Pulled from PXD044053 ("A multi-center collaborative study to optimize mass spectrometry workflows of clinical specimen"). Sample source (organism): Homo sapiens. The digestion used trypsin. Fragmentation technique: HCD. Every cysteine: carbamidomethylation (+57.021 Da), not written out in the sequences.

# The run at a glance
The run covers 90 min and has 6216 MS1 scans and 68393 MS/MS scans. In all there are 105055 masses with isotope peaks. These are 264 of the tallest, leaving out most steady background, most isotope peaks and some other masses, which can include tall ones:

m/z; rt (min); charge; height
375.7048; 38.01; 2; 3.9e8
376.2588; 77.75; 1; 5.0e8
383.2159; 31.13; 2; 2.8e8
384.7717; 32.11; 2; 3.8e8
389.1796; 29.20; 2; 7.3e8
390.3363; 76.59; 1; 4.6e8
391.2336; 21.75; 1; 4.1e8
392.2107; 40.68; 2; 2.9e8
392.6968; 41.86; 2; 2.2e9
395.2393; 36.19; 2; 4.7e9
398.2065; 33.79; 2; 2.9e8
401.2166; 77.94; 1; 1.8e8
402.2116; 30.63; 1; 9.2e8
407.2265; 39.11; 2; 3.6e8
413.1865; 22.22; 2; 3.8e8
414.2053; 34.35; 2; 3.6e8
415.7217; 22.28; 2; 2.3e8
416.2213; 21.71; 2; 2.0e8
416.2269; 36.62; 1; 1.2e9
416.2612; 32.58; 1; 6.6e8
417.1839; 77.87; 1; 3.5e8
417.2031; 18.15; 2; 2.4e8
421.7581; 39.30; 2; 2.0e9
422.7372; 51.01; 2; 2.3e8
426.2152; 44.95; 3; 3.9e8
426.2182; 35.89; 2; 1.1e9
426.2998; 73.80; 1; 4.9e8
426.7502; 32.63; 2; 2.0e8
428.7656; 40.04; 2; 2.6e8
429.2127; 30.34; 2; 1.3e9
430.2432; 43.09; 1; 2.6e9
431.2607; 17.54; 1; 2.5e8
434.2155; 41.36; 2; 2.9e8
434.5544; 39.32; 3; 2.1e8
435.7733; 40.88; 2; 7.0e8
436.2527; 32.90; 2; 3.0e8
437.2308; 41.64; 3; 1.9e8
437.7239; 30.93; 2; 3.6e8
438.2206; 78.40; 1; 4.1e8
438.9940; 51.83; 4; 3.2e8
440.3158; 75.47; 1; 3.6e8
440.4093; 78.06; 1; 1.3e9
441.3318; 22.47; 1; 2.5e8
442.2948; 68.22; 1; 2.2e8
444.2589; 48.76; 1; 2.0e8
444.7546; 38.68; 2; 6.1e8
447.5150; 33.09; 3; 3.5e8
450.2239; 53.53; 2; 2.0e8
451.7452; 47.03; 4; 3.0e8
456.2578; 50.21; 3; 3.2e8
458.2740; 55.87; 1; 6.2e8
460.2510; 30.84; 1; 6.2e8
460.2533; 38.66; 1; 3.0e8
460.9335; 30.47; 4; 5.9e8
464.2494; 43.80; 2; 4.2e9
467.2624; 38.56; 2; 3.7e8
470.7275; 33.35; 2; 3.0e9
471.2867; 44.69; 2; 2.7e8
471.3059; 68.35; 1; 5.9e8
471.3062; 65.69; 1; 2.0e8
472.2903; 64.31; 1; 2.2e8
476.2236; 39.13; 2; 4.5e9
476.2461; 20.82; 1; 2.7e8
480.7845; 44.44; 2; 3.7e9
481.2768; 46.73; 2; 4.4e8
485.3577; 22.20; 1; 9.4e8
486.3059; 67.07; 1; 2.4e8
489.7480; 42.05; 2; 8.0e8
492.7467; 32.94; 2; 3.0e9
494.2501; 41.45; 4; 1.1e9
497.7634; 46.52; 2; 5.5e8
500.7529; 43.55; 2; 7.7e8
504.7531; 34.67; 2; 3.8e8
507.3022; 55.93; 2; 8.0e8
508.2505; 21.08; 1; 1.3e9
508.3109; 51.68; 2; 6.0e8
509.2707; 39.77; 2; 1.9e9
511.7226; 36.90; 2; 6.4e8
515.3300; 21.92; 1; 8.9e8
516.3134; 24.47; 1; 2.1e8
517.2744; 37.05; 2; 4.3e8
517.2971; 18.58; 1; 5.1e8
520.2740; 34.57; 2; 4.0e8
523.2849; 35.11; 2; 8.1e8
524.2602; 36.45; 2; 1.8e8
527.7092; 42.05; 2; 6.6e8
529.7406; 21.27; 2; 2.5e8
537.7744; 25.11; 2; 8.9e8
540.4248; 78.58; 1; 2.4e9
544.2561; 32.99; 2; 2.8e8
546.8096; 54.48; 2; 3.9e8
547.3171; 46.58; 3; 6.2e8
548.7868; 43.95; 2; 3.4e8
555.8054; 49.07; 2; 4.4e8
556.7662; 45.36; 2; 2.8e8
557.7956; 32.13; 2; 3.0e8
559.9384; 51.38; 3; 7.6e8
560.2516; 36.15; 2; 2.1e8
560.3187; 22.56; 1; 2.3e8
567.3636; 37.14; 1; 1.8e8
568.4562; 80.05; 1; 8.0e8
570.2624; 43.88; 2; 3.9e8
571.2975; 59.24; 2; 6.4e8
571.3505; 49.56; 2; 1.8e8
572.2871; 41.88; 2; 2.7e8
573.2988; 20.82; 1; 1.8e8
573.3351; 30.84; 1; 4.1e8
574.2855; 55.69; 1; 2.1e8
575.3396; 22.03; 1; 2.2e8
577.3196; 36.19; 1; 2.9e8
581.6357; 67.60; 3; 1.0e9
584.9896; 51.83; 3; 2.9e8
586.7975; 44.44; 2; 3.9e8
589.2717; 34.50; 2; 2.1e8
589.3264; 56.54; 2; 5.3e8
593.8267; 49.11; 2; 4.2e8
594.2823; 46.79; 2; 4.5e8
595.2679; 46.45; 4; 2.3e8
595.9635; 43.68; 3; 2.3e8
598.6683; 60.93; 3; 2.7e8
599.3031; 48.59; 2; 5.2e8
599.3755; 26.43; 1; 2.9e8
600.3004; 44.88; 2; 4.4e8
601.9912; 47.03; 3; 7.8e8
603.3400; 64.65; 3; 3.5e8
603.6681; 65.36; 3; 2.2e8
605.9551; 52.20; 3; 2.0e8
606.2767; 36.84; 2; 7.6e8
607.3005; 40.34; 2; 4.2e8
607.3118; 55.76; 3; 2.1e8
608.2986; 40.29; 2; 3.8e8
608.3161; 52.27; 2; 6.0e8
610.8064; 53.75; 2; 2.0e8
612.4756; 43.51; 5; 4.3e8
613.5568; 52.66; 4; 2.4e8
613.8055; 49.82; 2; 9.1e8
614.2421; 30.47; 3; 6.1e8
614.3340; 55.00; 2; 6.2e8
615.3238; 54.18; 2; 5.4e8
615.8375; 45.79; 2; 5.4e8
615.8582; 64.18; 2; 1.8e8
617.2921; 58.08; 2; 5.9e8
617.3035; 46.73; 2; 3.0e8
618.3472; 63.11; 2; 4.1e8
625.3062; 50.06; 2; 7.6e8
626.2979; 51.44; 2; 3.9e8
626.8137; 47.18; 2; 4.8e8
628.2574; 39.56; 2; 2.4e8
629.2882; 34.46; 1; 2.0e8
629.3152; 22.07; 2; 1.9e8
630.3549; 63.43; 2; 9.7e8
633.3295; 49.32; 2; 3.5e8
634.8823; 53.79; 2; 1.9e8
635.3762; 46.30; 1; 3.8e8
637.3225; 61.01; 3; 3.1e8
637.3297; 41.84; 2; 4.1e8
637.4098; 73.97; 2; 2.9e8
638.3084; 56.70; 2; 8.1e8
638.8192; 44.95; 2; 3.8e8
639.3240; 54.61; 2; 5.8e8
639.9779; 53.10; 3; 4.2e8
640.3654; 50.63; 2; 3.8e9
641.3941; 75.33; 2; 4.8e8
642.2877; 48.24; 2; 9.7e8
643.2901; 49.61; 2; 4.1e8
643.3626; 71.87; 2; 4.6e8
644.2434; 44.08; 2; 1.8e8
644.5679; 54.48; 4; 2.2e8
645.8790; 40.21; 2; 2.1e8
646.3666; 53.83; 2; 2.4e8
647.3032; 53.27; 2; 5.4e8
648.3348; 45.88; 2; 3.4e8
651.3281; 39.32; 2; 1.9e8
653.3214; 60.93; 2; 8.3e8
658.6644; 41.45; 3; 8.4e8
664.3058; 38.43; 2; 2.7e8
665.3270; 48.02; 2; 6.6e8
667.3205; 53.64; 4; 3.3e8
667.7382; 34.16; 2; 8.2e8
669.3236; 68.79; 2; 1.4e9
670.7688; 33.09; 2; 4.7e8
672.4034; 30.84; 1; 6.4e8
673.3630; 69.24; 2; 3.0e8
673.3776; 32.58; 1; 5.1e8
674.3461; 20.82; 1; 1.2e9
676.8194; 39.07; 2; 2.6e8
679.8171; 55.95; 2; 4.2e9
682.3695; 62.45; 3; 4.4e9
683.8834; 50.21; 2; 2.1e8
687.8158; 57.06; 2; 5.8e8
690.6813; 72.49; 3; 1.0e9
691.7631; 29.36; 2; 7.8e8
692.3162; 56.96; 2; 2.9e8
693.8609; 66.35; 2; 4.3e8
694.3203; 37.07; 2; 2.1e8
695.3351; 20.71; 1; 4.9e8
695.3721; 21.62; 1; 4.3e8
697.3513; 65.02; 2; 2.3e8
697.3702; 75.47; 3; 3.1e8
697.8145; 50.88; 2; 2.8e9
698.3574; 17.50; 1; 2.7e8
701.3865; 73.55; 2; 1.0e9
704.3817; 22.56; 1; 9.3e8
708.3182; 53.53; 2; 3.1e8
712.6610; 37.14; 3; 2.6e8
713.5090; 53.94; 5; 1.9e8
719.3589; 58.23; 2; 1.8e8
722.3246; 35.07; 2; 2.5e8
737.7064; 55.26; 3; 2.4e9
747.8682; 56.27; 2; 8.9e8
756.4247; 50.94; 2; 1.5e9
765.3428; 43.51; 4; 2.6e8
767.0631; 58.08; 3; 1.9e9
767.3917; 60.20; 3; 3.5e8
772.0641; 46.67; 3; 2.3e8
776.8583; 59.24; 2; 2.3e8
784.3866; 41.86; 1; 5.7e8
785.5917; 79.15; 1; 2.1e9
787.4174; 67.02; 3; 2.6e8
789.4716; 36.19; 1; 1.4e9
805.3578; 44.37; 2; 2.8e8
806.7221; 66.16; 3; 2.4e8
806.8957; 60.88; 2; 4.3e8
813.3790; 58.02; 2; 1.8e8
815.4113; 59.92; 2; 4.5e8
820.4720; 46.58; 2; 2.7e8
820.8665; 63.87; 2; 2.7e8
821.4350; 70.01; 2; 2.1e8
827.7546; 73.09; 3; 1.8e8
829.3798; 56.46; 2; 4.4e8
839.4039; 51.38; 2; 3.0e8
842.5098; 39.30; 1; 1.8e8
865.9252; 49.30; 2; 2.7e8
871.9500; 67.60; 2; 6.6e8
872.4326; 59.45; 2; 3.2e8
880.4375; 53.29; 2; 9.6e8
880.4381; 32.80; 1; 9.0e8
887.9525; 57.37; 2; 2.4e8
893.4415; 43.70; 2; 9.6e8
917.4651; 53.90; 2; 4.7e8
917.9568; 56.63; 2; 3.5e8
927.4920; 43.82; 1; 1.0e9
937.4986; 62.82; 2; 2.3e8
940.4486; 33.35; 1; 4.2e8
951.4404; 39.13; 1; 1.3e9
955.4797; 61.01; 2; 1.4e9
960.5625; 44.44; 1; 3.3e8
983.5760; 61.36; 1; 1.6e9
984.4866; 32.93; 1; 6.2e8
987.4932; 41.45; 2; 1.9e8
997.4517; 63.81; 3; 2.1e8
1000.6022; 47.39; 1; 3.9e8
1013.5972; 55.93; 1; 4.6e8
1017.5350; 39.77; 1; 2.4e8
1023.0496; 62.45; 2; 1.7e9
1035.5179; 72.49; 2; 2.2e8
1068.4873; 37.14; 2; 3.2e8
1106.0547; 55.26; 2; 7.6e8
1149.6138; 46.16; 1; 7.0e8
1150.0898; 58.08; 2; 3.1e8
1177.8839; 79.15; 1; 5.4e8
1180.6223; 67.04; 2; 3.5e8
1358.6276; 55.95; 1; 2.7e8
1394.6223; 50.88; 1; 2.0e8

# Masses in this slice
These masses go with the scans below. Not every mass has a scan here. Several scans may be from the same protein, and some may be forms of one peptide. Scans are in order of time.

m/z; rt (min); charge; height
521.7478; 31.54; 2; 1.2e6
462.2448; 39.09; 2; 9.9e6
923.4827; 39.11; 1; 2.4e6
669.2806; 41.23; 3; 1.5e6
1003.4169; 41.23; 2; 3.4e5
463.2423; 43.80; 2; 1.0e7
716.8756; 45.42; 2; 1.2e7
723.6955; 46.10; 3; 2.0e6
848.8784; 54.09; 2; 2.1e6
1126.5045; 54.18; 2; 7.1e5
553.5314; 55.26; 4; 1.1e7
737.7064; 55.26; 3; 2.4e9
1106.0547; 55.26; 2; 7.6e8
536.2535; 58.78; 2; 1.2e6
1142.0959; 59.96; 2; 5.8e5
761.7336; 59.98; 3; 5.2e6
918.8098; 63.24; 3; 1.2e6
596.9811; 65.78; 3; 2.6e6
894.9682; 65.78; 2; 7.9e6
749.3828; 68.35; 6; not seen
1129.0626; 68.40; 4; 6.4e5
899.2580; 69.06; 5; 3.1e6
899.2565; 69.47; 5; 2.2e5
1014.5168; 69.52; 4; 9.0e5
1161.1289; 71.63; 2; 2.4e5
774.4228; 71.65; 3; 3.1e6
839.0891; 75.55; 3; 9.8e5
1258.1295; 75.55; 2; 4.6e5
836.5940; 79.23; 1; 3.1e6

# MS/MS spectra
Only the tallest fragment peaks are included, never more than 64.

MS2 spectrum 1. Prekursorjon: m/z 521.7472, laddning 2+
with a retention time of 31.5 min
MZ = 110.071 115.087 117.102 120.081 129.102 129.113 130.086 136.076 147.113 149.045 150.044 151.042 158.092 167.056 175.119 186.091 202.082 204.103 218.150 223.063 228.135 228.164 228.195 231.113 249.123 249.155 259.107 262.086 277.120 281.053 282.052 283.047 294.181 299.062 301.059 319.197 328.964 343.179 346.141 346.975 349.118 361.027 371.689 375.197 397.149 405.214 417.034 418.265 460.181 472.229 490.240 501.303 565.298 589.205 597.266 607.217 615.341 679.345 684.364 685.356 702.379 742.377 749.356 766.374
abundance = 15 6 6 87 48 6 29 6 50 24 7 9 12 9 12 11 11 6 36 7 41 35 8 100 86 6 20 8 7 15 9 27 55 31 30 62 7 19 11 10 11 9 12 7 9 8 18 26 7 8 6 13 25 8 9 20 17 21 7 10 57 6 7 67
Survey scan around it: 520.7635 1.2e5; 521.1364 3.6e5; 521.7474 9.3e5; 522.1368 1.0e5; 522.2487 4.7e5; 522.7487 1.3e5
Match: EFSNM(+15.99)VTAK
Reliability: 0.99
Source protein: Neuroserpin (SERPINI1, Q99574)
Fragment ions: y1 +K at 147.113; y2 +A at 218.150; y3 +T at 319.197; y4 +V at 418.265; y5 +M(+15.99) at 565.298; y6 +N at 679.345; y7 +S at 766.374; b2 +EF at 277.120; y1-H2O at 129.102; y1-NH3 at 130.086; y5-CH4SO at 501.303; y6-CH4SO at 615.341; y7-CH4SO at 702.379; y7-NH3 at 749.356; b2-H2O at 259.107; b3-H2O at 346.141; b4-H2O at 460.181; b5-H2O at 607.217; a2 at 249.123; int. SN at 202.082; int. NM(+15.99) at 262.086; int. SNM(+15.99) at 349.118; Imm-F at 120.081

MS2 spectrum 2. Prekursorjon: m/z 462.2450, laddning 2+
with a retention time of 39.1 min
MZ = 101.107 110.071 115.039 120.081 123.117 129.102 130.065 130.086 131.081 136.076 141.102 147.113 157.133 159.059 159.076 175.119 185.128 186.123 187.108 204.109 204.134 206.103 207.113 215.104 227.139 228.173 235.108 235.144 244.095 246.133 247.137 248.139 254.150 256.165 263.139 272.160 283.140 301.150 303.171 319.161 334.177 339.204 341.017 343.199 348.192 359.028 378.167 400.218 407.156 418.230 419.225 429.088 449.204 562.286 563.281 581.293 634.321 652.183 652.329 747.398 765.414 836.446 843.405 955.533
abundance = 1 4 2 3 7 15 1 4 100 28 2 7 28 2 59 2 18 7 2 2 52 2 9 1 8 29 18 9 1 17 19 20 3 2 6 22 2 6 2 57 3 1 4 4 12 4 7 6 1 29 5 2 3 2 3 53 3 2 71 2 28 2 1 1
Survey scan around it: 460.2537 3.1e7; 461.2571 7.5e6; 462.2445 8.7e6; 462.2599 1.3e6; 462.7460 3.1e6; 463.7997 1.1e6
Match: SALAYVDGK
Reliability: 0.99
Source protein: Protein kinase C-binding protein NELL2 (NELL2, Q99435)
Fragment ions: y1 +K at 147.113; y2 +G at 204.134; y3 +D at 319.161; y4 +V at 418.230; y5 +Y at 581.293; y6 +A at 652.329; y7 +L at 765.414; y8 +A at 836.446; b2 +SA at 159.076; b3 +L at 272.160; b4 +A at 343.199; y1-H2O at 129.102; y1-NH3 at 130.086; y2-H2O at 186.123; y2-NH3 at 187.108; y3-H2O at 301.150; y4-H2O at 400.218; y5-H2O at 563.281; y6-H2O at 634.321; y7-H2O at 747.398; b3-H2O at 254.150; a2 at 131.081; int. AL-CO at 157.133; int. AL at 185.128; int. AY-CO at 207.113; int. VD at 215.104; int. AY at 235.108; int. YV-CO at 235.144; int. ALA at 256.165; int. YV at 263.139; int. AYV at 334.177; int. LAY at 348.192; int. YVD at 378.167; int. AYVD at 449.204; Imm-K at 101.107; Imm-Y at 136.076

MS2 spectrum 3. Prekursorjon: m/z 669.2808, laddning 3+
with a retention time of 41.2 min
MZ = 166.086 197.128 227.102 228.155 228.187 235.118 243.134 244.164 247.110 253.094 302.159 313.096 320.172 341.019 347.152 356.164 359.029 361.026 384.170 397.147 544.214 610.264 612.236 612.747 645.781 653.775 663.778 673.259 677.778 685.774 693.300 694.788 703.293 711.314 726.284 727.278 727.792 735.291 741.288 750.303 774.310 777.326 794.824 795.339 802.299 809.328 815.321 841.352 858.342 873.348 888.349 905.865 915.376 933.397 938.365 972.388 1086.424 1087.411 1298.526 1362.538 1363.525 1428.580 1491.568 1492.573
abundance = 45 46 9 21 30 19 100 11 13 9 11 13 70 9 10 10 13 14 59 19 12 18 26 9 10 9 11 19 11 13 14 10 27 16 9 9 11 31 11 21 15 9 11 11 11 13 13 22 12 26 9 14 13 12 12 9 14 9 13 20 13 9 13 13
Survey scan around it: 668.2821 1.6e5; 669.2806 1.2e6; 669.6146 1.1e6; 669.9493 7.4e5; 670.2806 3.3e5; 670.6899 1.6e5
Match: VM(+15.99)HPETM(+15.99)NTSGHDFEEL
Reliability: 0.99
Source protein: Neuroserpin (SERPINI1, Q99574)
Fragment ions: y8 at 933.397; b2 +VM(+15.99) at 247.110; b3 +H at 384.170; b5 +PE at 610.264; b6 +T at 711.314; b6^2 at 356.164; b7 +M(+15.99) at 858.342; b8 +N at 972.388; b12^2 at 677.778; b13^2 +D at 735.291; b15^2 +FE at 873.348; y2-H2O at 243.134; y8-H2O at 915.376; b3-CH4SO at 320.172; b6-H2O at 693.300; b6-H2O^2 at 347.152; b13-H2O^2 at 726.284; int. SGHD at 397.147

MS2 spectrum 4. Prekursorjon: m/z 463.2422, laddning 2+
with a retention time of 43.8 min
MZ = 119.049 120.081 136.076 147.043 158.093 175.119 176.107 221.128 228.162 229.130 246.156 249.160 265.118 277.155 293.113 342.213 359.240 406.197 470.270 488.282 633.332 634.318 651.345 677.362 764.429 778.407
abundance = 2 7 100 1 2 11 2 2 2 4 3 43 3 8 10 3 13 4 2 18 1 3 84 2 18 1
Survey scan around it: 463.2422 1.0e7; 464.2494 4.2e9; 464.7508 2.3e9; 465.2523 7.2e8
Match: FTGSSWIK
Reliability: 0.65
Could also be: something unlisted (0.35)
Source protein: Protein kinase C-binding protein NELL2 (NELL2, Q99435), if the peptide is right
Fragment ions: y6 at 677.362; y7 +T at 778.407; a2 at 221.128; Imm-F at 120.081

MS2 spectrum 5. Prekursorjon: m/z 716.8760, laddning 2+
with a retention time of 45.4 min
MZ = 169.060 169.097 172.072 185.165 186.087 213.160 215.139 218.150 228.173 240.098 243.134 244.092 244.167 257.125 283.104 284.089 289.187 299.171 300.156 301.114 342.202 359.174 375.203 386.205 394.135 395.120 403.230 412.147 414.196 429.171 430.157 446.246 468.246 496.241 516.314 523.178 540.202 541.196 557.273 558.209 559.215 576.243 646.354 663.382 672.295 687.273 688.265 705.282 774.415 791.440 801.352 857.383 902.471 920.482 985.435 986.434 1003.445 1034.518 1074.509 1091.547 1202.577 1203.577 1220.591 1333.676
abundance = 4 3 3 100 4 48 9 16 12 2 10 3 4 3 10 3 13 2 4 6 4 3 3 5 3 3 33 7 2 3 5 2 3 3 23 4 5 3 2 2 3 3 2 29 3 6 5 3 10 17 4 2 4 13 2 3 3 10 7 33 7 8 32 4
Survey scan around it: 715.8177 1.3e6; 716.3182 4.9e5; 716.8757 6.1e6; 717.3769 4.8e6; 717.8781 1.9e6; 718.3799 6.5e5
Match: VLEGNEQFINAAK
Reliability: 0.99
Source protein: Trypsin (P00761, Sus scrofa) (or a close relative), a common contaminant
Fragment ions: y2 +AK at 218.150; y3 +A at 289.187; y4 +N at 403.230; y5 +I at 516.314; y6 +F at 663.382; y7 +Q at 791.440; y8 +E at 920.482; y9 +N at 1034.518; y10 +G at 1091.547; y11 +E at 1220.591; y12 +L at 1333.676; b2 +VL at 213.160; b3 +E at 342.202; y4-NH3 at 386.205; y6-NH3 at 646.354; y7-NH3 at 774.415; y8-H2O at 902.471; y11-H2O at 1202.577; b5-NH3 at 496.241; a2 at 185.165; int. GN at 172.072; int. NA at 186.087; int. LE-CO at 215.139; int. LE at 243.134; int. NE at 244.092; int. NAA at 257.125; int. EGN-H2O at 283.104; int. INA at 299.171; int. LEG at 300.156; int. EGN at 301.114; int. FIN at 375.203; int. LEGN at 414.196; int. GNEQ at 429.171; int. EGNE at 430.157; y11-H2O M+1 at 1203.577

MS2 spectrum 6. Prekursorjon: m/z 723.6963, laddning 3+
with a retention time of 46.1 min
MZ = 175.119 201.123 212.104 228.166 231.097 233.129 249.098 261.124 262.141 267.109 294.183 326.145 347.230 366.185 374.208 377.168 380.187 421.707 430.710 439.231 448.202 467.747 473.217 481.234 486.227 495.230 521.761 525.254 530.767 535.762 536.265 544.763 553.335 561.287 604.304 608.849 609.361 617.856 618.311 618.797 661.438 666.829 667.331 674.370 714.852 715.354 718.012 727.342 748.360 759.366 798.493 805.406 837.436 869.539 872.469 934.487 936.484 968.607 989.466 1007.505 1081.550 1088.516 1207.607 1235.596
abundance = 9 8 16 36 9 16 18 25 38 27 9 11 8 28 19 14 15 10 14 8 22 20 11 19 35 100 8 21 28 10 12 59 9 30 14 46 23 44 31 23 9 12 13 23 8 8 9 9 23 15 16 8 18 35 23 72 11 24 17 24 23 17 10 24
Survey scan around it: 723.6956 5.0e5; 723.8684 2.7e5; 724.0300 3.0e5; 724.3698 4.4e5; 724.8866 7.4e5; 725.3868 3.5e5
Match: SGSHRPHTEVFPYILADDK
Reliability: 0.99
Source protein: Protein kinase C-binding protein NELL2 (NELL2, Q99435)
Fragment ions: y2 +DK at 262.141; y3 +D at 377.168; y4 +A at 448.202; y5 +L at 561.287; y6 +I at 674.370; y7 +Y at 837.436; y8 +P at 934.487; y8^2 at 467.747; y9 +F at 1081.550; b5 at 525.254; b7 +PH at 759.366; b7^2 at 380.187; b8^2 +T at 430.710; b9 +E at 989.466; b9^2 at 495.230; b10 +V at 1088.516; b10^2 at 544.763; b11 +F at 1235.596; b11^2 at 618.311; b12^2 +P at 666.829; b13^2 +Y at 748.360; b6-H2O at 604.304; b8-H2O^2 at 421.707; b9-H2O^2 at 486.227; b10-H2O^2 at 535.762; p-NH3^3 at 718.012; int. TE at 231.097; int. PY-CO at 233.129; int. PY at 261.124; int. PYI at 374.208; b10-H2O^2 M+1 at 536.265; b12^2 M+1 at 667.331

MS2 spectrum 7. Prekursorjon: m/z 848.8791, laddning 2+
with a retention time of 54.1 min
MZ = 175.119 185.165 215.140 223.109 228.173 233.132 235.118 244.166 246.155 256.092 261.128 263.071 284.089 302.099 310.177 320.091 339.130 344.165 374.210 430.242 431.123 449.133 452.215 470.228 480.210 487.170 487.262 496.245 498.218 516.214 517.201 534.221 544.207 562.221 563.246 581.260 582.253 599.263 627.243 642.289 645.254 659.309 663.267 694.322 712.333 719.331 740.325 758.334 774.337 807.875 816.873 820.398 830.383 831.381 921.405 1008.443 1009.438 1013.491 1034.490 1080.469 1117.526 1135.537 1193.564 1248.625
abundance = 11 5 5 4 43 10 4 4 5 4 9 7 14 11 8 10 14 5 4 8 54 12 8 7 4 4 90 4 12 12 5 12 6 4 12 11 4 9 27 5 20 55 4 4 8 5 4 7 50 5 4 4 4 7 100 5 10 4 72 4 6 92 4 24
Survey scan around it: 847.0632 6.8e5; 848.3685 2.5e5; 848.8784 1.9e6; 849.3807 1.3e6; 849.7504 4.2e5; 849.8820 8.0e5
Match: EGDM(+15.99)LTLFDGDGPSAR
Reliability: 0.99
Source protein: Seizure 6-like protein 2 (SEZ6L2, Q6UXD5)
Fragment ions: y1 +R at 175.119; y2 +A at 246.155; y4 +PS at 430.242; y5 +G at 487.262; y7 +GD at 659.309; y8 +D at 774.337; y9 +F at 921.405; y10 +L at 1034.490; y11 +T at 1135.537; y12 +L at 1248.625; b3 +EGD at 302.099; b4 +M(+15.99) at 449.133; b5 +L at 562.221; b6 +T at 663.267; y7-NH3 at 642.289; y11-H2O at 1117.526; b3-H2O at 284.089; b4-H2O at 431.123; b5-CH4SO at 498.218; b5-H2O at 544.207; b6-CH4SO at 599.263; b6-H2O at 645.254; b7-H2O at 758.334; a5 at 534.221; p-CH4SO^2 at 816.873; int. LT at 215.140; int. M(+15.99)L-CO at 233.132; int. M(+15.99)L at 261.128; int. DM(+15.99) at 263.071; int. GDM(+15.99) at 320.091

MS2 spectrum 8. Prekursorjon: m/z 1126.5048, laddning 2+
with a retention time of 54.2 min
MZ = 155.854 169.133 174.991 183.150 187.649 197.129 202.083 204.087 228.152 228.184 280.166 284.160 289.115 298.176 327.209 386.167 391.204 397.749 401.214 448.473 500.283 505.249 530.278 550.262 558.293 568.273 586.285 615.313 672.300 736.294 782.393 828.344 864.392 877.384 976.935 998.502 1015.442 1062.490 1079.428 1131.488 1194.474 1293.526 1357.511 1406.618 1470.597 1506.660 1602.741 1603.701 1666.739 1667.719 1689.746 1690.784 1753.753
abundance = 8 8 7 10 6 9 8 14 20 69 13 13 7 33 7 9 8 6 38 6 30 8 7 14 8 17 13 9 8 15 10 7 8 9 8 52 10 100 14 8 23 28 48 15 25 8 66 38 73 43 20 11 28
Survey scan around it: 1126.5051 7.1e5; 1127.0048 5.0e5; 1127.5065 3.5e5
Match: SGGSPLSPVIYDSDM(+15.99)DDVPER
Reliability: 0.99
Source protein: Seizure 6-like protein 2 (SEZ6L2, Q6UXD5)
Fragment ions: y3 +PER at 401.214; y4 +V at 500.283; y5 +D at 615.313; y7 +M(+15.99)D at 877.384; y9 +SD at 1079.428; y10 +D at 1194.474; y11 +Y at 1357.511; y12 +I at 1470.597; y14 +PV at 1666.739; y15 +S at 1753.753; b3 +SGG at 202.083; b4 +S at 289.115; b5 +P at 386.167; b7 +LS at 586.285; b9 +PV at 782.393; y11-CH4SO at 1293.526; b7-H2O at 568.273; int. SPL-H2O at 280.166; int. SPV at 284.160; int. SPL at 298.176

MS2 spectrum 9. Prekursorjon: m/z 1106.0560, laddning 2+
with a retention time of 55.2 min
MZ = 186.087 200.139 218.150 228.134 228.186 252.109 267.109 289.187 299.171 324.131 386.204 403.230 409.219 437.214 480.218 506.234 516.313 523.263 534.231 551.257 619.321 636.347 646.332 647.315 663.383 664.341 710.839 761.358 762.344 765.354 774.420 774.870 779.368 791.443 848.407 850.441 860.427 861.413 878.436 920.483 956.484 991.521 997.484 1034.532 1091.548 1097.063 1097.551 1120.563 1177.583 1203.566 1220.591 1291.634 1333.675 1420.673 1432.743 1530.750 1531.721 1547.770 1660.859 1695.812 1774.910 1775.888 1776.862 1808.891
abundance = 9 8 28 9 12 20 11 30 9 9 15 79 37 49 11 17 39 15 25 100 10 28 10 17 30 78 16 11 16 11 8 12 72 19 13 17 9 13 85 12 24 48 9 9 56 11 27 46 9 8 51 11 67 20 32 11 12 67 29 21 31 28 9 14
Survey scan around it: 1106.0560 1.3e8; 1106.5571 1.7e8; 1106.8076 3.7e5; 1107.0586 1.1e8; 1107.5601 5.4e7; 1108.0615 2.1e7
Relative to scan 5, the neutral mass is about 778.36 Da heavier. Recurring here: scan 5's y5, y6, y7, y8, y9, y10, y11 and y12. Moved by the same mass: that scan's b2 to 991.521 (b9 here), b3 to 1120.563 (b10 here).
Match: LGEHNIDVLEGNEQFINAAK
Reliability: 0.99
Source protein: Trypsin (P00761, Sus scrofa), a common contaminant
Fragment ions: y2 +AK at 218.150; y3 +A at 289.187; y4 +N at 403.230; y5 +I at 516.313; y6 +F at 663.383; y7 +Q at 791.443; y8 +E at 920.483; y9 +N at 1034.532; y10 +G at 1091.548; y11 +E at 1220.591; y12 +L at 1333.675; y13 +V at 1432.743; y14 +D at 1547.770; y15 +I at 1660.859; y16 +N at 1774.910; y17^2 +H at 956.484; b4 at 437.214; b5 +N at 551.257; b6 +I at 664.341; b7 +D at 779.368; b8 +V at 878.436; b9 +L at 991.521; b10 +E at 1120.563; b11 +G at 1177.583; b12 +N at 1291.634; b13 +E at 1420.673; b13^2 at 710.839; b14^2 +Q at 774.870; b15 +F at 1695.812; b15^2 at 848.407; b16 +I at 1808.891; b18^2 +NA at 997.484; y2-H2O at 200.139; y4-NH3 at 386.204; y7-NH3 at 774.420; y11-NH3 at 1203.566; y14-NH3 at 1530.750; b5-NH3 at 534.231; b6-H2O at 646.332; b6-NH3 at 647.315; b7-H2O at 761.358; b7-NH3 at 762.344; b8-H2O at 860.427; b8-NH3 at 861.413; a4 at 409.219; a5 at 523.263; a6 at 636.347; a8 at 850.441; p-NH3^2 at 1097.551; int. NA at 186.087; int. NI at 228.134; int. HN at 252.109; int. EH at 267.109; int. INA at 299.171; int. GEH at 324.131; int. HNID at 480.218

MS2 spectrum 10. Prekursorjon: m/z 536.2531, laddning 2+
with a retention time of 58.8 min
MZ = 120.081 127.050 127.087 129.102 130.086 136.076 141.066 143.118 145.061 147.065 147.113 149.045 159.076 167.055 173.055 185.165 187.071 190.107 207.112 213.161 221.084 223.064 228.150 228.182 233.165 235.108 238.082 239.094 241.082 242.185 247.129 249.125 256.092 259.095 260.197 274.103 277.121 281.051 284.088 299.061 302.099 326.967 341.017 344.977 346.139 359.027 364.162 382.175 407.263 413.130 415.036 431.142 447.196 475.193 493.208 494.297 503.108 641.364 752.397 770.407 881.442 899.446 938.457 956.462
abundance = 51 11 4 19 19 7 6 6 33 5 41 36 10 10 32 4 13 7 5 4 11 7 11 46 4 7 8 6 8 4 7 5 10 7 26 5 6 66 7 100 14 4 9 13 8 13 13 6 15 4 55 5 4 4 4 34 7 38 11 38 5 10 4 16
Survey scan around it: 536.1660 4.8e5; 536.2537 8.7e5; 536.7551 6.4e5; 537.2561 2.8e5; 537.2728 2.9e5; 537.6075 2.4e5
Match: N(+0.98)GEEFSFLK
Reliability: 0.99
Source protein: Neuroserpin (SERPINI1, Q99574)
Fragment ions: y1 +K at 147.113; y2 +L at 260.197; y3 +F at 407.263; y4 +S at 494.297; y5 +F at 641.364; y6 +E at 770.407; y7 +E at 899.446; y8 +G at 956.462; b2 +N(+0.98)G at 173.055; b3 +E at 302.099; b4 +E at 431.142; y1-H2O at 129.102; y1-NH3 at 130.086; y2-H2O at 242.185; y6-H2O at 752.397; y7-H2O at 881.442; y8-H2O at 938.457; b3-H2O at 284.088; b4-H2O at 413.130; a2 at 145.061; a3 at 274.103; int. GE-CO at 159.076; int. GE at 187.071; int. FS-CO at 207.112; int. FS at 235.108; int. FSF-H2O at 364.162; int. FSF at 382.175; Imm-F at 120.081

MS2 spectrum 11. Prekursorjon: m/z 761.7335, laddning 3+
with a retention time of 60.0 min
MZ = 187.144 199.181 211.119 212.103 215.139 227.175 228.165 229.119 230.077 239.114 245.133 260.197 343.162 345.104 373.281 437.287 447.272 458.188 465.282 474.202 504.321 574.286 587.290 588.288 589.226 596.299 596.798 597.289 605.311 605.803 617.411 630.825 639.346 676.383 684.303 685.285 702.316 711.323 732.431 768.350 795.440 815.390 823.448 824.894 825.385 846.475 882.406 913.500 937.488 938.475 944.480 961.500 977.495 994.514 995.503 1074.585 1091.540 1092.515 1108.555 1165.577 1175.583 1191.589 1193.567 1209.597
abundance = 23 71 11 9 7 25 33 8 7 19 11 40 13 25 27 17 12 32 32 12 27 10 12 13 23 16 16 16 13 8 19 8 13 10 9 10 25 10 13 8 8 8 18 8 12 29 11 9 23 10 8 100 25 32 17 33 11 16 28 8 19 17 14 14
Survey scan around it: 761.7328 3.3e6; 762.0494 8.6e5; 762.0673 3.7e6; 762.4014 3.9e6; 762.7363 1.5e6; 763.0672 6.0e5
Match: IITHPNFNGNTLDNDIMLIK
Reliability: 0.99
Source protein: Trypsin (P00761, Sus scrofa), a common contaminant
Fragment ions: y2 +IK at 260.197; y3 +L at 373.281; y3^2 at 187.144; y4 +M at 504.321; y5 +I at 617.411; y6 +D at 732.431; y7 +N at 846.475; y8 +D at 961.500; y9 +L at 1074.585; b2 +II at 227.175; b4 +TH at 465.282; b6 +PN at 676.383; b7 +F at 823.448; b8 +N at 937.488; b9 +G at 994.514; b10 +N at 1108.555; b11 +T at 1209.597; y8-NH3 at 944.480; b4-H2O at 447.272; b11-H2O at 1191.589; b11-H2O^2 at 596.299; b15-H2O^2 at 824.894; b15-NH3^2 at 825.385; a2 at 199.181; a4 at 437.287; int. TH-CO at 211.119; int. PN at 212.103; int. IT at 215.139; int. LD at 229.119; int. DN at 230.077; int. TH at 239.114; int. IM at 245.133; int. LDN at 343.162; int. DND at 345.104; int. LDND at 458.188; int. NDIM at 474.202; b11-H2O^2 M+1 at 596.798

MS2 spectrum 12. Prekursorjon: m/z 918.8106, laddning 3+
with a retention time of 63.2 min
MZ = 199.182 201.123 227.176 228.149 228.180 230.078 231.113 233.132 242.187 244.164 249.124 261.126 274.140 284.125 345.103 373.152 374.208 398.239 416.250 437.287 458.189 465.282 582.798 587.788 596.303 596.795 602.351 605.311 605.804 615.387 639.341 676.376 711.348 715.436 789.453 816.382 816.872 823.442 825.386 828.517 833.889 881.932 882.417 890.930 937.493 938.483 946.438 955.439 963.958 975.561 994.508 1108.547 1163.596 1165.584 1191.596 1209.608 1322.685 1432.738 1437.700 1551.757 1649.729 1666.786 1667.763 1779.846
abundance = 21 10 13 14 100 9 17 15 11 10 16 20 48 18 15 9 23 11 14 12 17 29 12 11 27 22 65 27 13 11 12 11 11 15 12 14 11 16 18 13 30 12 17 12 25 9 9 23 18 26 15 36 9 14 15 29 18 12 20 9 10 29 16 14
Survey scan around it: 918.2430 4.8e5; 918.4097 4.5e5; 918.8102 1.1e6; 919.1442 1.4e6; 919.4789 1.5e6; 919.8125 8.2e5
Relative to scan 11, this peptide measures about 471.23 Da heavier. The peaks in common include scan 11's b2, b4, b6, b7, b8, b9, b10 and b11. Shifted by that mass: scan 11's y4 to 975.561 (y9 here), y8 to 1432.738 (y13 here).
Match: IITHPNFNGNTLDNDIM(+15.99)LIKLSSPA
Reliability: 0.99
Source protein: Trypsin (P00761, Sus scrofa), a common contaminant
Fragment ions: y3 +SPA at 274.140; y6 +KLS at 602.351; y7 +I at 715.436; y8 +L at 828.517; y9 +M(+15.99) at 975.561; y13 at 1432.738; b2 +II at 227.176; b4 +TH at 465.282; b6 +PN at 676.376; b7 +F at 823.442; b8 +N at 937.493; b9 +G at 994.508; b10 +N at 1108.547; b11 +T at 1209.608; b11^2 at 605.311; b12 +L at 1322.685; b13 +D at 1437.700; b14 +N at 1551.757; b15 +D at 1666.786; b15^2 at 833.889; b16 +I at 1779.846; b17^2 +M(+15.99) at 963.958; b11-H2O at 1191.596; b11-H2O^2 at 596.303; b11-NH3^2 at 596.795; b15-NH3 at 1649.729; b15-NH3^2 at 825.386; b16-NH3^2 at 881.932; b17-NH3^2 at 955.439; a2 at 199.182; a4 at 437.287; int. LS at 201.123; int. DN at 230.078; int. IM(+15.99)-CO at 233.132; int. IK at 242.187; int. IM(+15.99) at 261.126; int. DND at 345.103; int. IM(+15.99)L at 374.208; int. KLSS at 416.250; int. LDND at 458.189

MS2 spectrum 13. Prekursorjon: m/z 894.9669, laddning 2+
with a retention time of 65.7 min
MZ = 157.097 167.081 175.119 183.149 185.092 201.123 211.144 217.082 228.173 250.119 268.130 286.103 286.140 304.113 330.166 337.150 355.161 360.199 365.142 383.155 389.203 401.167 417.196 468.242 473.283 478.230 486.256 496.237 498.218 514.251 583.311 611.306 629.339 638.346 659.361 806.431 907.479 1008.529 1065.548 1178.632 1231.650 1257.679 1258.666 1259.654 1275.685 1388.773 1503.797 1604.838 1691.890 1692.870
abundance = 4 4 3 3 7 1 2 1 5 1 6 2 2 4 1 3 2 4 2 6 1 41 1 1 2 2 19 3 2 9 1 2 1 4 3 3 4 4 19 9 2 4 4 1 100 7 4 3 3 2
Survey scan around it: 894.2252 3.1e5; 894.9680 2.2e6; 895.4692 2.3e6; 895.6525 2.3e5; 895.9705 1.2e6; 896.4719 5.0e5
Match: PSTDLPLGTTFWLGQR
Reliability: 0.99
Source protein: Protein kinase C-binding protein NELL2 (NELL2, Q99435)
Fragment ions: y1 +R at 175.119; y3 +GQ at 360.199; y4 +L at 473.283; y5 +W at 659.361; y6 +F at 806.431; y7 +T at 907.479; y8 +T at 1008.529; y9 +G at 1065.548; y10 +L at 1178.632; y11 +P at 1275.685; y11^2 at 638.346; y12 +L at 1388.773; y13 +D at 1503.797; y14 +T at 1604.838; y15 +S at 1691.890; b2 +PS at 185.092; b3 +T at 286.140; b4 +D at 401.167; b5 +L at 514.251; b6 +P at 611.306; y11-H2O at 1257.679; y11-NH3 at 1258.666; y11-H2O^2 at 629.339; b2-H2O at 167.081; b3-H2O at 268.130; b4-H2O at 383.155; b5-H2O at 496.237; a2 at 157.097; a5 at 486.256; a6 at 583.311; int. LP-CO at 183.149; int. LP at 211.144; int. TD at 217.082; int. STD-H2O at 286.103; int. STD at 304.113; int. TDL at 330.166; int. STDL at 417.196

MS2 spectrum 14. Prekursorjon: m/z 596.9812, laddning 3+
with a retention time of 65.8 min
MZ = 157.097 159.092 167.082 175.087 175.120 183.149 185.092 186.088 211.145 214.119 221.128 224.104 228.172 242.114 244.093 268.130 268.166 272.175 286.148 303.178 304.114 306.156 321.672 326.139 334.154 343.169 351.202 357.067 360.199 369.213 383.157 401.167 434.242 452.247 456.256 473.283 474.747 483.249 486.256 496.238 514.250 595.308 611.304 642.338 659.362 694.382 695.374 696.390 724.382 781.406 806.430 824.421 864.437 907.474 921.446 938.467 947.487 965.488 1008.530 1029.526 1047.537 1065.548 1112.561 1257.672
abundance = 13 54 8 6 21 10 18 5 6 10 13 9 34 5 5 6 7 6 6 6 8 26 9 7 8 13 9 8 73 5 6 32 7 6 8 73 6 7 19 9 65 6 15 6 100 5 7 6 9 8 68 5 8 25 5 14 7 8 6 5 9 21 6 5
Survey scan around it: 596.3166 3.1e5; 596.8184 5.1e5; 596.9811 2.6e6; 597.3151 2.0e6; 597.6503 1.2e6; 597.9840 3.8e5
Same neutral mass as scan 13, in a different charge state and at about the same time. The peaks in common include scan 13's y1, y3, y4, y5, y6, y7, y8 and y9.
Match: PSTDLPLGTTFWLGQR
Reliability: 0.99
Source protein: Protein kinase C-binding protein NELL2 (NELL2, Q99435)
Fragment ions: y1 +R at 175.120; y2 +Q at 303.178; y3 +G at 360.199; y4 +L at 473.283; y5 +W at 659.362; y6 +F at 806.430; y7 +T at 907.474; y8 +T at 1008.530; y9 +G at 1065.548; b2 +PS at 185.092; b4 +TD at 401.167; b5 +L at 514.250; b6 +P at 611.304; b7 +L at 724.382; b8 +G at 781.406; y2-NH3 at 286.148; y3-NH3 at 343.169; y4-NH3 at 456.256; y5-NH3 at 642.338; y5-NH3^2 at 321.672; y9-H2O at 1047.537; y11-H2O at 1257.672; b2-H2O at 167.082; b3-H2O at 268.130; b4-H2O at 383.157; b5-H2O at 496.238; b10-H2O at 965.488; b11-H2O at 1112.561; a2 at 157.097; a5 at 486.256; a7 at 696.390; int. LP-CO at 183.149; int. GQ at 186.088; int. LP at 211.145; int. PLG at 268.166; int. STD at 304.114; int. FW at 334.154; int. PLGT at 369.213; Imm-W at 159.092

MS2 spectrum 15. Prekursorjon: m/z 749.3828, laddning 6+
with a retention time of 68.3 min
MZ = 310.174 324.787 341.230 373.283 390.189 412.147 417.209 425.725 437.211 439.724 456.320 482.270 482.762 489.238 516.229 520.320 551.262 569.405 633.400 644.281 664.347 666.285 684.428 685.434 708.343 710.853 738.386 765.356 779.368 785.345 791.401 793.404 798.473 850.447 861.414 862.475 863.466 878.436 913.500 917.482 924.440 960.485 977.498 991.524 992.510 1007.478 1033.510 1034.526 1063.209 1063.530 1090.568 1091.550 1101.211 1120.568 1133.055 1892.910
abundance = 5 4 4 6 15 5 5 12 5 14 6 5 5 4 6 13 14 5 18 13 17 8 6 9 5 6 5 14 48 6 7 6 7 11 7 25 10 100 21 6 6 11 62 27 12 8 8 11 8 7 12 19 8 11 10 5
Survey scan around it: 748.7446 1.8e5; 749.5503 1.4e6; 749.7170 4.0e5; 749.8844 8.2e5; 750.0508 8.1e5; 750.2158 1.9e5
Compared with scan 9, the neutral mass is about 2280.16 Da heavier. The peaks in common include scan 9's b4, b5, b6, b7, b8, b9, b10 and b13^2.
Match: LGEHNIDVLEGNEQFINAAKIITHPNFNGNTLDNDIM(+15.99)LIK
Reliability: 0.90
Source protein: Trypsin (P00761, Sus scrofa), a common contaminant
Fragment ions: y3 +LIK at 373.283; y4 +M(+15.99) at 520.320; y5 +I at 633.400; y7 +ND at 862.475; y8 +D at 977.498; y9 +L at 1090.568; b4 at 437.211; b5 +N at 551.262; b6 +I at 664.347; b7 +D at 779.368; b7^2 at 390.189; b8 +V at 878.436; b8^2 at 439.724; b9 +L at 991.524; b10 +E at 1120.568; b13^2 +GNE at 710.853; y4-CH4SO at 456.320; y5-CH4SO at 569.405; y6-CH4SO at 684.428; y7-CH4SO at 798.473; y8-CH4SO at 913.500; y8-NH3 at 960.485; b8-NH3 at 861.414; a8 at 850.447; int. DIM(+15.99)L at 489.238; int. PNFNGN at 644.281

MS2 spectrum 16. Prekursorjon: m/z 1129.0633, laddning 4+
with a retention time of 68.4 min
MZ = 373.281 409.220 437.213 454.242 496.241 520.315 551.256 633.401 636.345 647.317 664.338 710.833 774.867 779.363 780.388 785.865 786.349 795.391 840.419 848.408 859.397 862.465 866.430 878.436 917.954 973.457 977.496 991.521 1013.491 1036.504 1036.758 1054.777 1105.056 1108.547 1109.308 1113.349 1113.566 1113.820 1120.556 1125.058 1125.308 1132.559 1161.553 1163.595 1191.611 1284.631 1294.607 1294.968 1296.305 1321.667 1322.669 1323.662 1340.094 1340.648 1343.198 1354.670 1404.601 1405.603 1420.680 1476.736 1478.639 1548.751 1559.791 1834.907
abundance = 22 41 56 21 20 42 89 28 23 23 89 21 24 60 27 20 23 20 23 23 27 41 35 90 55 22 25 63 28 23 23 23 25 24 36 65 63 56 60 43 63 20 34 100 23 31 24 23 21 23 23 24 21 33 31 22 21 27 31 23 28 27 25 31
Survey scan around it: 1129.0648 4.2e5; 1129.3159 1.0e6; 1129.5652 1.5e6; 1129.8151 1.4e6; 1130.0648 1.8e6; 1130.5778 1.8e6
Match: no reliable match

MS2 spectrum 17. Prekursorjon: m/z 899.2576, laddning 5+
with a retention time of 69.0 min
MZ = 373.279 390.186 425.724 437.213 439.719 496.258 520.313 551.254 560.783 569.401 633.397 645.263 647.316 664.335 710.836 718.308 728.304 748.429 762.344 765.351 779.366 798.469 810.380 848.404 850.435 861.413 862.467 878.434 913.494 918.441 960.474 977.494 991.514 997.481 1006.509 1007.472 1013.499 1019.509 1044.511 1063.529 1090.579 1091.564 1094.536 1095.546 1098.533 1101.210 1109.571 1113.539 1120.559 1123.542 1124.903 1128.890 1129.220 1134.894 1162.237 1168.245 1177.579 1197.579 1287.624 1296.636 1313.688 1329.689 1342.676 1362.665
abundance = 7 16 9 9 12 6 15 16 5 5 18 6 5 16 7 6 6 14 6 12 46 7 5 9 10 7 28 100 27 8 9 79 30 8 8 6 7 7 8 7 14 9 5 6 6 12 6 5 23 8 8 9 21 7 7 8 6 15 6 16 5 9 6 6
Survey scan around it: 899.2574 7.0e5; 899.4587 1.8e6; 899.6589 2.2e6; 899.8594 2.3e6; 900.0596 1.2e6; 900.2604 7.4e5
Against scan 15, the neutral mass is about 1.00 Da heavier. Shared peaks include scan 15's b10, b13^2, y3, y4, y5, y7, y8 and y9.
Match: LGEHNIDVLEGNEQFINAAKIITHPNFN(+0.98)GNTLDNDIM(+15.99)LIK
Reliability: 0.65
Could also be: LGEHNIDVLEGNEQFINAAKIITHPN(+0.98)FNGNTLDNDIM(+15.99)LIK (0.15); LGEHNIDVLEGNEQFINAAKIITHPNFNGNTLDNDIM(+15.99)LIK isolated at M+1 (0.10); LGEHNIDVLEGNEQFINAAKIITHPNFNGN(+0.98)TLDNDIM(+15.99)LIK (0.05)
Source protein: Trypsin (P00761, Sus scrofa), a common contaminant
Fragment ions (top candidate): y3 +LIK at 373.279; y4 +M(+15.99) at 520.313; y5 +I at 633.397; y6 +D at 748.429; y7 +N at 862.467; y8 +D at 977.494; y9 +L at 1090.579; y16^2 at 918.441; y24^2 at 1342.676; y30^3 at 1124.903; b4 at 437.213; b5 +N at 551.254; b6 +I at 664.335; b7 +D at 779.366; b7^2 at 390.186; b8 +V at 878.434; b8^2 at 439.719; b9 +L at 991.514; b9^2 at 496.258; b10 +E at 1120.559; b10^2 at 560.783; b11 +G at 1177.579; b13^2 +NE at 710.836; b15^2 +QF at 848.404; b18^2 +INA at 997.481; b30^3 at 1101.210; b31^3 +T at 1134.894; y5-CH4SO at 569.401; y7-CH4SO at 798.469; y8-CH4SO at 913.494; y8-NH3 at 960.474; b6-NH3 at 647.316; b7-NH3 at 762.344; b8-NH3 at 861.413; a8 at 850.435; int. PNFN(+0.98)GN at 645.263

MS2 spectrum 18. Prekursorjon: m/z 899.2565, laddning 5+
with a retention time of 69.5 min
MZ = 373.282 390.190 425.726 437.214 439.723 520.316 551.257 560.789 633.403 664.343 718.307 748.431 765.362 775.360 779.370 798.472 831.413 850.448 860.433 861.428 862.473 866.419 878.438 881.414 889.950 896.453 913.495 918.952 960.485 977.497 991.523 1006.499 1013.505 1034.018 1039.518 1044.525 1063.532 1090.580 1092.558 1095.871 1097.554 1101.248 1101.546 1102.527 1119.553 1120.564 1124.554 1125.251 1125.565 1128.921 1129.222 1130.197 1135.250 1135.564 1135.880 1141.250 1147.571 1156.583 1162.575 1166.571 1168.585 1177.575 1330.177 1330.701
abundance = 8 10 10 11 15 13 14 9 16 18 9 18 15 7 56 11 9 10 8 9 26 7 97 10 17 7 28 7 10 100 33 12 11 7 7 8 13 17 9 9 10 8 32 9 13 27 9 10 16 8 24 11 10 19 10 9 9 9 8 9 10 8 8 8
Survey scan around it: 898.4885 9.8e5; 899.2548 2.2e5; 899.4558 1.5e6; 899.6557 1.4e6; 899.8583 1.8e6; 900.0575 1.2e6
Match: LGEHNIDVLEGN(+0.98)EQFINAAKIITHPNFNGNTLDNDIM(+15.99)LIK
Reliability: 0.30
Could also be: LGEHNIDVLEGNEQ(+0.98)FINAAKIITHPNFNGNTLDNDIM(+15.99)LIK (0.20); LGEHNIDVLEGNEQFINAAKIITHPNFN(+0.98)GNTLDNDIM(+15.99)LIK (0.15); LGEHNIDVLEGNEQFIN(+0.98)AAKIITHPNFNGNTLDNDIM(+15.99)LIK (0.05); something unlisted (0.30)
These differ only in where the modification sits.
Source protein: Trypsin (P00761, Sus scrofa), a common contaminant, if the peptide is right
Fragment ions (top candidate): y3 +LIK at 373.282; y4 +M(+15.99) at 520.316; y5 +I at 633.403; y6 +D at 748.431; y7 +N at 862.473; y8 +D at 977.497; y9 +L at 1090.580; b4 at 437.214; b5 +N at 551.257; b6 +I at 664.343; b7 +D at 779.370; b7^2 at 390.190; b8 +V at 878.438; b8^2 at 439.723; b9 +L at 991.523; b10 +E at 1120.564; b10^2 at 560.789; b11 +G at 1177.575; b14^2 +N(+0.98)EQ at 775.360; b20^2 at 1097.554; y7-CH4SO at 798.472; y8-CH4SO at 913.495; y8-NH3 at 960.485; b8-H2O at 860.433; a8 at 850.448

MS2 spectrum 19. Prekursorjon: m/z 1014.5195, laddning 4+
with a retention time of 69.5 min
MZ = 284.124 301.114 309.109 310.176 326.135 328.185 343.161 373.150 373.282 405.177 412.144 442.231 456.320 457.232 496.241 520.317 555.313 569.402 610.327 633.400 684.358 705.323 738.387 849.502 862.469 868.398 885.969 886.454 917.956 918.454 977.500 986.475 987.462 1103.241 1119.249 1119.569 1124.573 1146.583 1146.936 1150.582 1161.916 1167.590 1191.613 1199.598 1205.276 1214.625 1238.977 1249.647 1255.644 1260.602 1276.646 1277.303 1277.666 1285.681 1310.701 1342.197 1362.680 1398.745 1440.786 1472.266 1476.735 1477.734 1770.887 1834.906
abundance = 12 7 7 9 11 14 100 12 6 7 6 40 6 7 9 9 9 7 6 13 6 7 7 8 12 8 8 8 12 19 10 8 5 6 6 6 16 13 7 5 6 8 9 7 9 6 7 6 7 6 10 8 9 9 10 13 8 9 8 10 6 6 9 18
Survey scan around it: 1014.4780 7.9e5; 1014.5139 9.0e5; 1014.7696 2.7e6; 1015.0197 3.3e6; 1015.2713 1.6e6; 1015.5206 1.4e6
Compared with scan 15, this peptide measures about 436.20 Da lighter. Recurring here: scan 15's y3, y4, y5, y7 and y8. Shifted by that mass: that scan's b7 to 343.161 (b3 here), b8 to 442.231 (b4 here), b9 to 555.313 (b5 here), b10 to 684.358 (b6 here).
Match: NIDVLEGNEQFINAAKIITHPNFNGNTLDNDIM(+15.99)LIK
Reliability: 0.99
Source protein: Trypsin (P00761, Sus scrofa), a common contaminant
Fragment ions: y3 +LIK at 373.282; y4 +M(+15.99) at 520.317; y5 +I at 633.400; y7 +ND at 862.469; y8 +D at 977.500; y10 +TL at 1191.613; y12 +GN at 1362.680; y13 +N at 1476.735; y16 +PNF at 1834.906; y16^2 at 917.956; y17^2 +H at 986.475; y22^2 at 1249.647; y24^2 +NA at 1342.197; y25^2 +I at 1398.745; y26^2 +F at 1472.266; y30^3 at 1124.573; y31^3 +E at 1167.590; y32^3 +L at 1205.276; y34^3 +DV at 1276.646; b3 +NID at 343.161; b4 +V at 442.231; b5 +L at 555.313; b6 +E at 684.358; y4-CH4SO at 456.320; y5-CH4SO at 569.402; b3-NH3 at 326.135; int. EGN at 301.114; int. IDV at 328.185; int. EQF at 405.177; int. DVLE at 457.232; y16^2 M+1 at 918.454; y13 M+1 at 1477.734

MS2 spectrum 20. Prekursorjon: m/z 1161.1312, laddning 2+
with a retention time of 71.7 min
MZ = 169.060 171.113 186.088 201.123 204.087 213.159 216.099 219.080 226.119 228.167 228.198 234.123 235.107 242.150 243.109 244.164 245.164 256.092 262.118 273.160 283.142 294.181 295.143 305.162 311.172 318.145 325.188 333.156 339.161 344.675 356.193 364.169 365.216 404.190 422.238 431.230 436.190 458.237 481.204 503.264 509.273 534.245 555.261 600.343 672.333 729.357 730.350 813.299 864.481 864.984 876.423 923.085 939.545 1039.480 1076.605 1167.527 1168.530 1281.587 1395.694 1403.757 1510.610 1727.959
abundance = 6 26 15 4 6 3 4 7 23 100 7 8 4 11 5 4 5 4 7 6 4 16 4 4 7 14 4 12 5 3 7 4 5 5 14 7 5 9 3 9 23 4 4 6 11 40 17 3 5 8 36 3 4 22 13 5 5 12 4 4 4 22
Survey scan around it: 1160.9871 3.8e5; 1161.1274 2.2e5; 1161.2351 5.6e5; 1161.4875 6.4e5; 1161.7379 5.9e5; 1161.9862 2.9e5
Match: M(+15.99)AVLYPQVIVDHPFFFLIR
Reliability: 0.90
Source protein: Neuroserpin (SERPINI1, Q99574)
Fragment ions: y7 at 939.545; y8 +H at 1076.605; y11 +IVD at 1403.757; y14 +PQV at 1727.959; y14^2 at 864.481; b2 +M(+15.99)A at 219.080; b3 +V at 318.145; b4 +L at 431.230; y14^2 M+1 at 864.984

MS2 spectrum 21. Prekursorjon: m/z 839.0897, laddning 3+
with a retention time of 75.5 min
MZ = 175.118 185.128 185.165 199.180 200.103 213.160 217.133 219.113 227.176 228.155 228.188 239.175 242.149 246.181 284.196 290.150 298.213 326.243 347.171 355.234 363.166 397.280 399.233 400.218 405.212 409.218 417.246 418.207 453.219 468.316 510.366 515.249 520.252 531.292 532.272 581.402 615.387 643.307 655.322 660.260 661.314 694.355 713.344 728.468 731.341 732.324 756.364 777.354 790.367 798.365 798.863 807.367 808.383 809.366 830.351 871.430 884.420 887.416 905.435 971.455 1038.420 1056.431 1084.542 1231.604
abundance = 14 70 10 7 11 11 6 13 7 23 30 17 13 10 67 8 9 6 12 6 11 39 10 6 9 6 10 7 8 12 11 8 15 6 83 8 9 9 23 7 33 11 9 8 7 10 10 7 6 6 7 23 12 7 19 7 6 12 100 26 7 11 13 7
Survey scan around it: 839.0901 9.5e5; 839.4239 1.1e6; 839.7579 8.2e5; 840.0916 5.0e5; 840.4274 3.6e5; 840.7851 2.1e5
Match: LQADWVLEIDTFLSQTPYGYR
Reliability: 0.90
Source protein: Glutaminyl-peptide cyclotransferase (QPCT, Q16769)
Fragment ions: y1 +R at 175.118; y5 at 655.322; y6 +T at 756.364; y7 +Q at 884.420; y8 +S at 971.455; y9 +L at 1084.542; y10 +F at 1231.604; b2 +LQ at 242.149

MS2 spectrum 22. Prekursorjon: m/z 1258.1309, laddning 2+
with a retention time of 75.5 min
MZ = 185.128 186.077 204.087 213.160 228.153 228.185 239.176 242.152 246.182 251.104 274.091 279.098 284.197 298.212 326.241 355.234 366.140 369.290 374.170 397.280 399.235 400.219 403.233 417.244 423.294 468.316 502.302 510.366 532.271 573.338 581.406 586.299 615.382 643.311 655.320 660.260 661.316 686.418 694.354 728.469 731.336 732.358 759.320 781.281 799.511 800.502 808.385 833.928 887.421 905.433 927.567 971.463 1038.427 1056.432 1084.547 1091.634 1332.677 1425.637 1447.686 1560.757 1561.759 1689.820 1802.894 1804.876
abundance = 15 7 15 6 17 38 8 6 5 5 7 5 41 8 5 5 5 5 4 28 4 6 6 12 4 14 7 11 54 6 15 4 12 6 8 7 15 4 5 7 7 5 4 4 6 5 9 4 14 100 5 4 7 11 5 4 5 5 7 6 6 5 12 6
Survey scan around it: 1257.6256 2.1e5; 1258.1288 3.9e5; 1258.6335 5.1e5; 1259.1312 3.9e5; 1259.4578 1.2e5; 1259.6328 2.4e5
Same neutral mass as scan 21, in a different charge state and at about the same time. Shared peaks include that scan's b2, y5, y8 and y9.
Match: LQADWVLEIDTFLSQTPYGYR
Reliability: 0.90
Source protein: Glutaminyl-peptide cyclotransferase (QPCT, Q16769)
Fragment ions: y5 at 655.320; y8 +SQT at 971.463; y9 +L at 1084.547; y11 +TF at 1332.677; y12 +D at 1447.686; y13 +I at 1560.757; y14 +E at 1689.820; y15 +L at 1802.894; b2 +LQ at 242.152; y13 M+1 at 1561.759

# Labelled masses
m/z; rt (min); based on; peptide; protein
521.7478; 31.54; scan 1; EFSNM(+15.99)VTAK; SERPINI1
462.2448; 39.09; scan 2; SALAYVDGK; NELL2
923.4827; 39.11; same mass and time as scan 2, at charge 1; SALAYVDGK; NELL2
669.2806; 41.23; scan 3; VM(+15.99)HPETM(+15.99)NTSGHDFEEL; SERPINI1
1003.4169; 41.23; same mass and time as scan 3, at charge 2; VM(+15.99)HPETM(+15.99)NTSGHDFEEL; SERPINI1
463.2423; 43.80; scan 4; FTGSSWIK (uncertain); NELL2, if the peptide is right
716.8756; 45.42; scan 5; VLEGNEQFINAAK; Trypsin (P00761) of Sus scrofa (or a close relative), a contaminant
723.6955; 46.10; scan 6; SGSHRPHTEVFPYILADDK; NELL2
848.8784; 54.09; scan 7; EGDM(+15.99)LTLFDGDGPSAR; SEZ6L2
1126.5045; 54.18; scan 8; SGGSPLSPVIYDSDM(+15.99)DDVPER; SEZ6L2
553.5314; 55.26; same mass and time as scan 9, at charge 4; LGEHNIDVLEGNEQFINAAK; Trypsin (P00761) of Sus scrofa, a contaminant
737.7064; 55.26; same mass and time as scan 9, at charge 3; LGEHNIDVLEGNEQFINAAK; Trypsin (P00761) of Sus scrofa, a contaminant
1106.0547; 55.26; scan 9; LGEHNIDVLEGNEQFINAAK; Trypsin (P00761) of Sus scrofa, a contaminant
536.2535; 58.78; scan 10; N(+0.98)GEEFSFLK; SERPINI1
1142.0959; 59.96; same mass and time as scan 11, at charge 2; IITHPNFNGNTLDNDIMLIK; Trypsin (P00761) of Sus scrofa, a contaminant
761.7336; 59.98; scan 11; IITHPNFNGNTLDNDIMLIK; Trypsin (P00761) of Sus scrofa, a contaminant
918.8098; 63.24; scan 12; IITHPNFNGNTLDNDIM(+15.99)LIKLSSPA; Trypsin (P00761) of Sus scrofa, a contaminant
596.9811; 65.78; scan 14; PSTDLPLGTTFWLGQR; NELL2
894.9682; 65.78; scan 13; PSTDLPLGTTFWLGQR; NELL2
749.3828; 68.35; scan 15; LGEHNIDVLEGNEQFINAAKIITHPNFNGNTLDNDIM(+15.99)LIK; Trypsin (P00761) of Sus scrofa, a contaminant
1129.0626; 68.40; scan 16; unassigned; -
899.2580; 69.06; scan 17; LGEHNIDVLEGNEQFINAAKIITHPNFN(+0.98)GNTLDNDIM(+15.99)LIK (modification uncertain); Trypsin (P00761) of Sus scrofa, a contaminant
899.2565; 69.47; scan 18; LGEHNIDVLEGN(+0.98)EQFINAAKIITHPNFNGNTLDNDIM(+15.99)LIK (only a guess); Trypsin (P00761) of Sus scrofa, a contaminant, if the peptide is right
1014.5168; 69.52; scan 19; NIDVLEGNEQFINAAKIITHPNFNGNTLDNDIM(+15.99)LIK; Trypsin (P00761) of Sus scrofa, a contaminant
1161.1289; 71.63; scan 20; M(+15.99)AVLYPQVIVDHPFFFLIR; SERPINI1
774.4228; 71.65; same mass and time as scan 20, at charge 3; M(+15.99)AVLYPQVIVDHPFFFLIR; SERPINI1
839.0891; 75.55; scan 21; LQADWVLEIDTFLSQTPYGYR; QPCT
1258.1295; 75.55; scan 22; LQADWVLEIDTFLSQTPYGYR; QPCT
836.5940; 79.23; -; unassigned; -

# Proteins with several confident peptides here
- Scans 1, 3, 10 and 20: 4 peptides of Neuroserpin (SERPINI1, Q99574). These scans cover residues 83-100, 363-381 and 394-410 of its 410 residues.
- Scans 2, 6, 13 and 14: 3 peptides of Protein kinase C-binding protein NELL2 (NELL2, Q99435). These scans cover residues 131-149, 179-194 and 317-325 of its 816 residues. Scan 4 may belong here too.
- Scans 5, 9, 11, 12, 15, 17 and 19: 6 peptides of Trypsin (P00761, Sus scrofa), a common contaminant. These scans cover residues 58-102 of its 231 residues. 1 of the peptides could also come from a close relative. Scan 18 may belong here too.
- Scans 7 and 8: 2 peptides of Seizure 6-like protein 2 (SEZ6L2, Q6UXD5). These scans cover residues 408-428 and 576-591 of its 910 residues.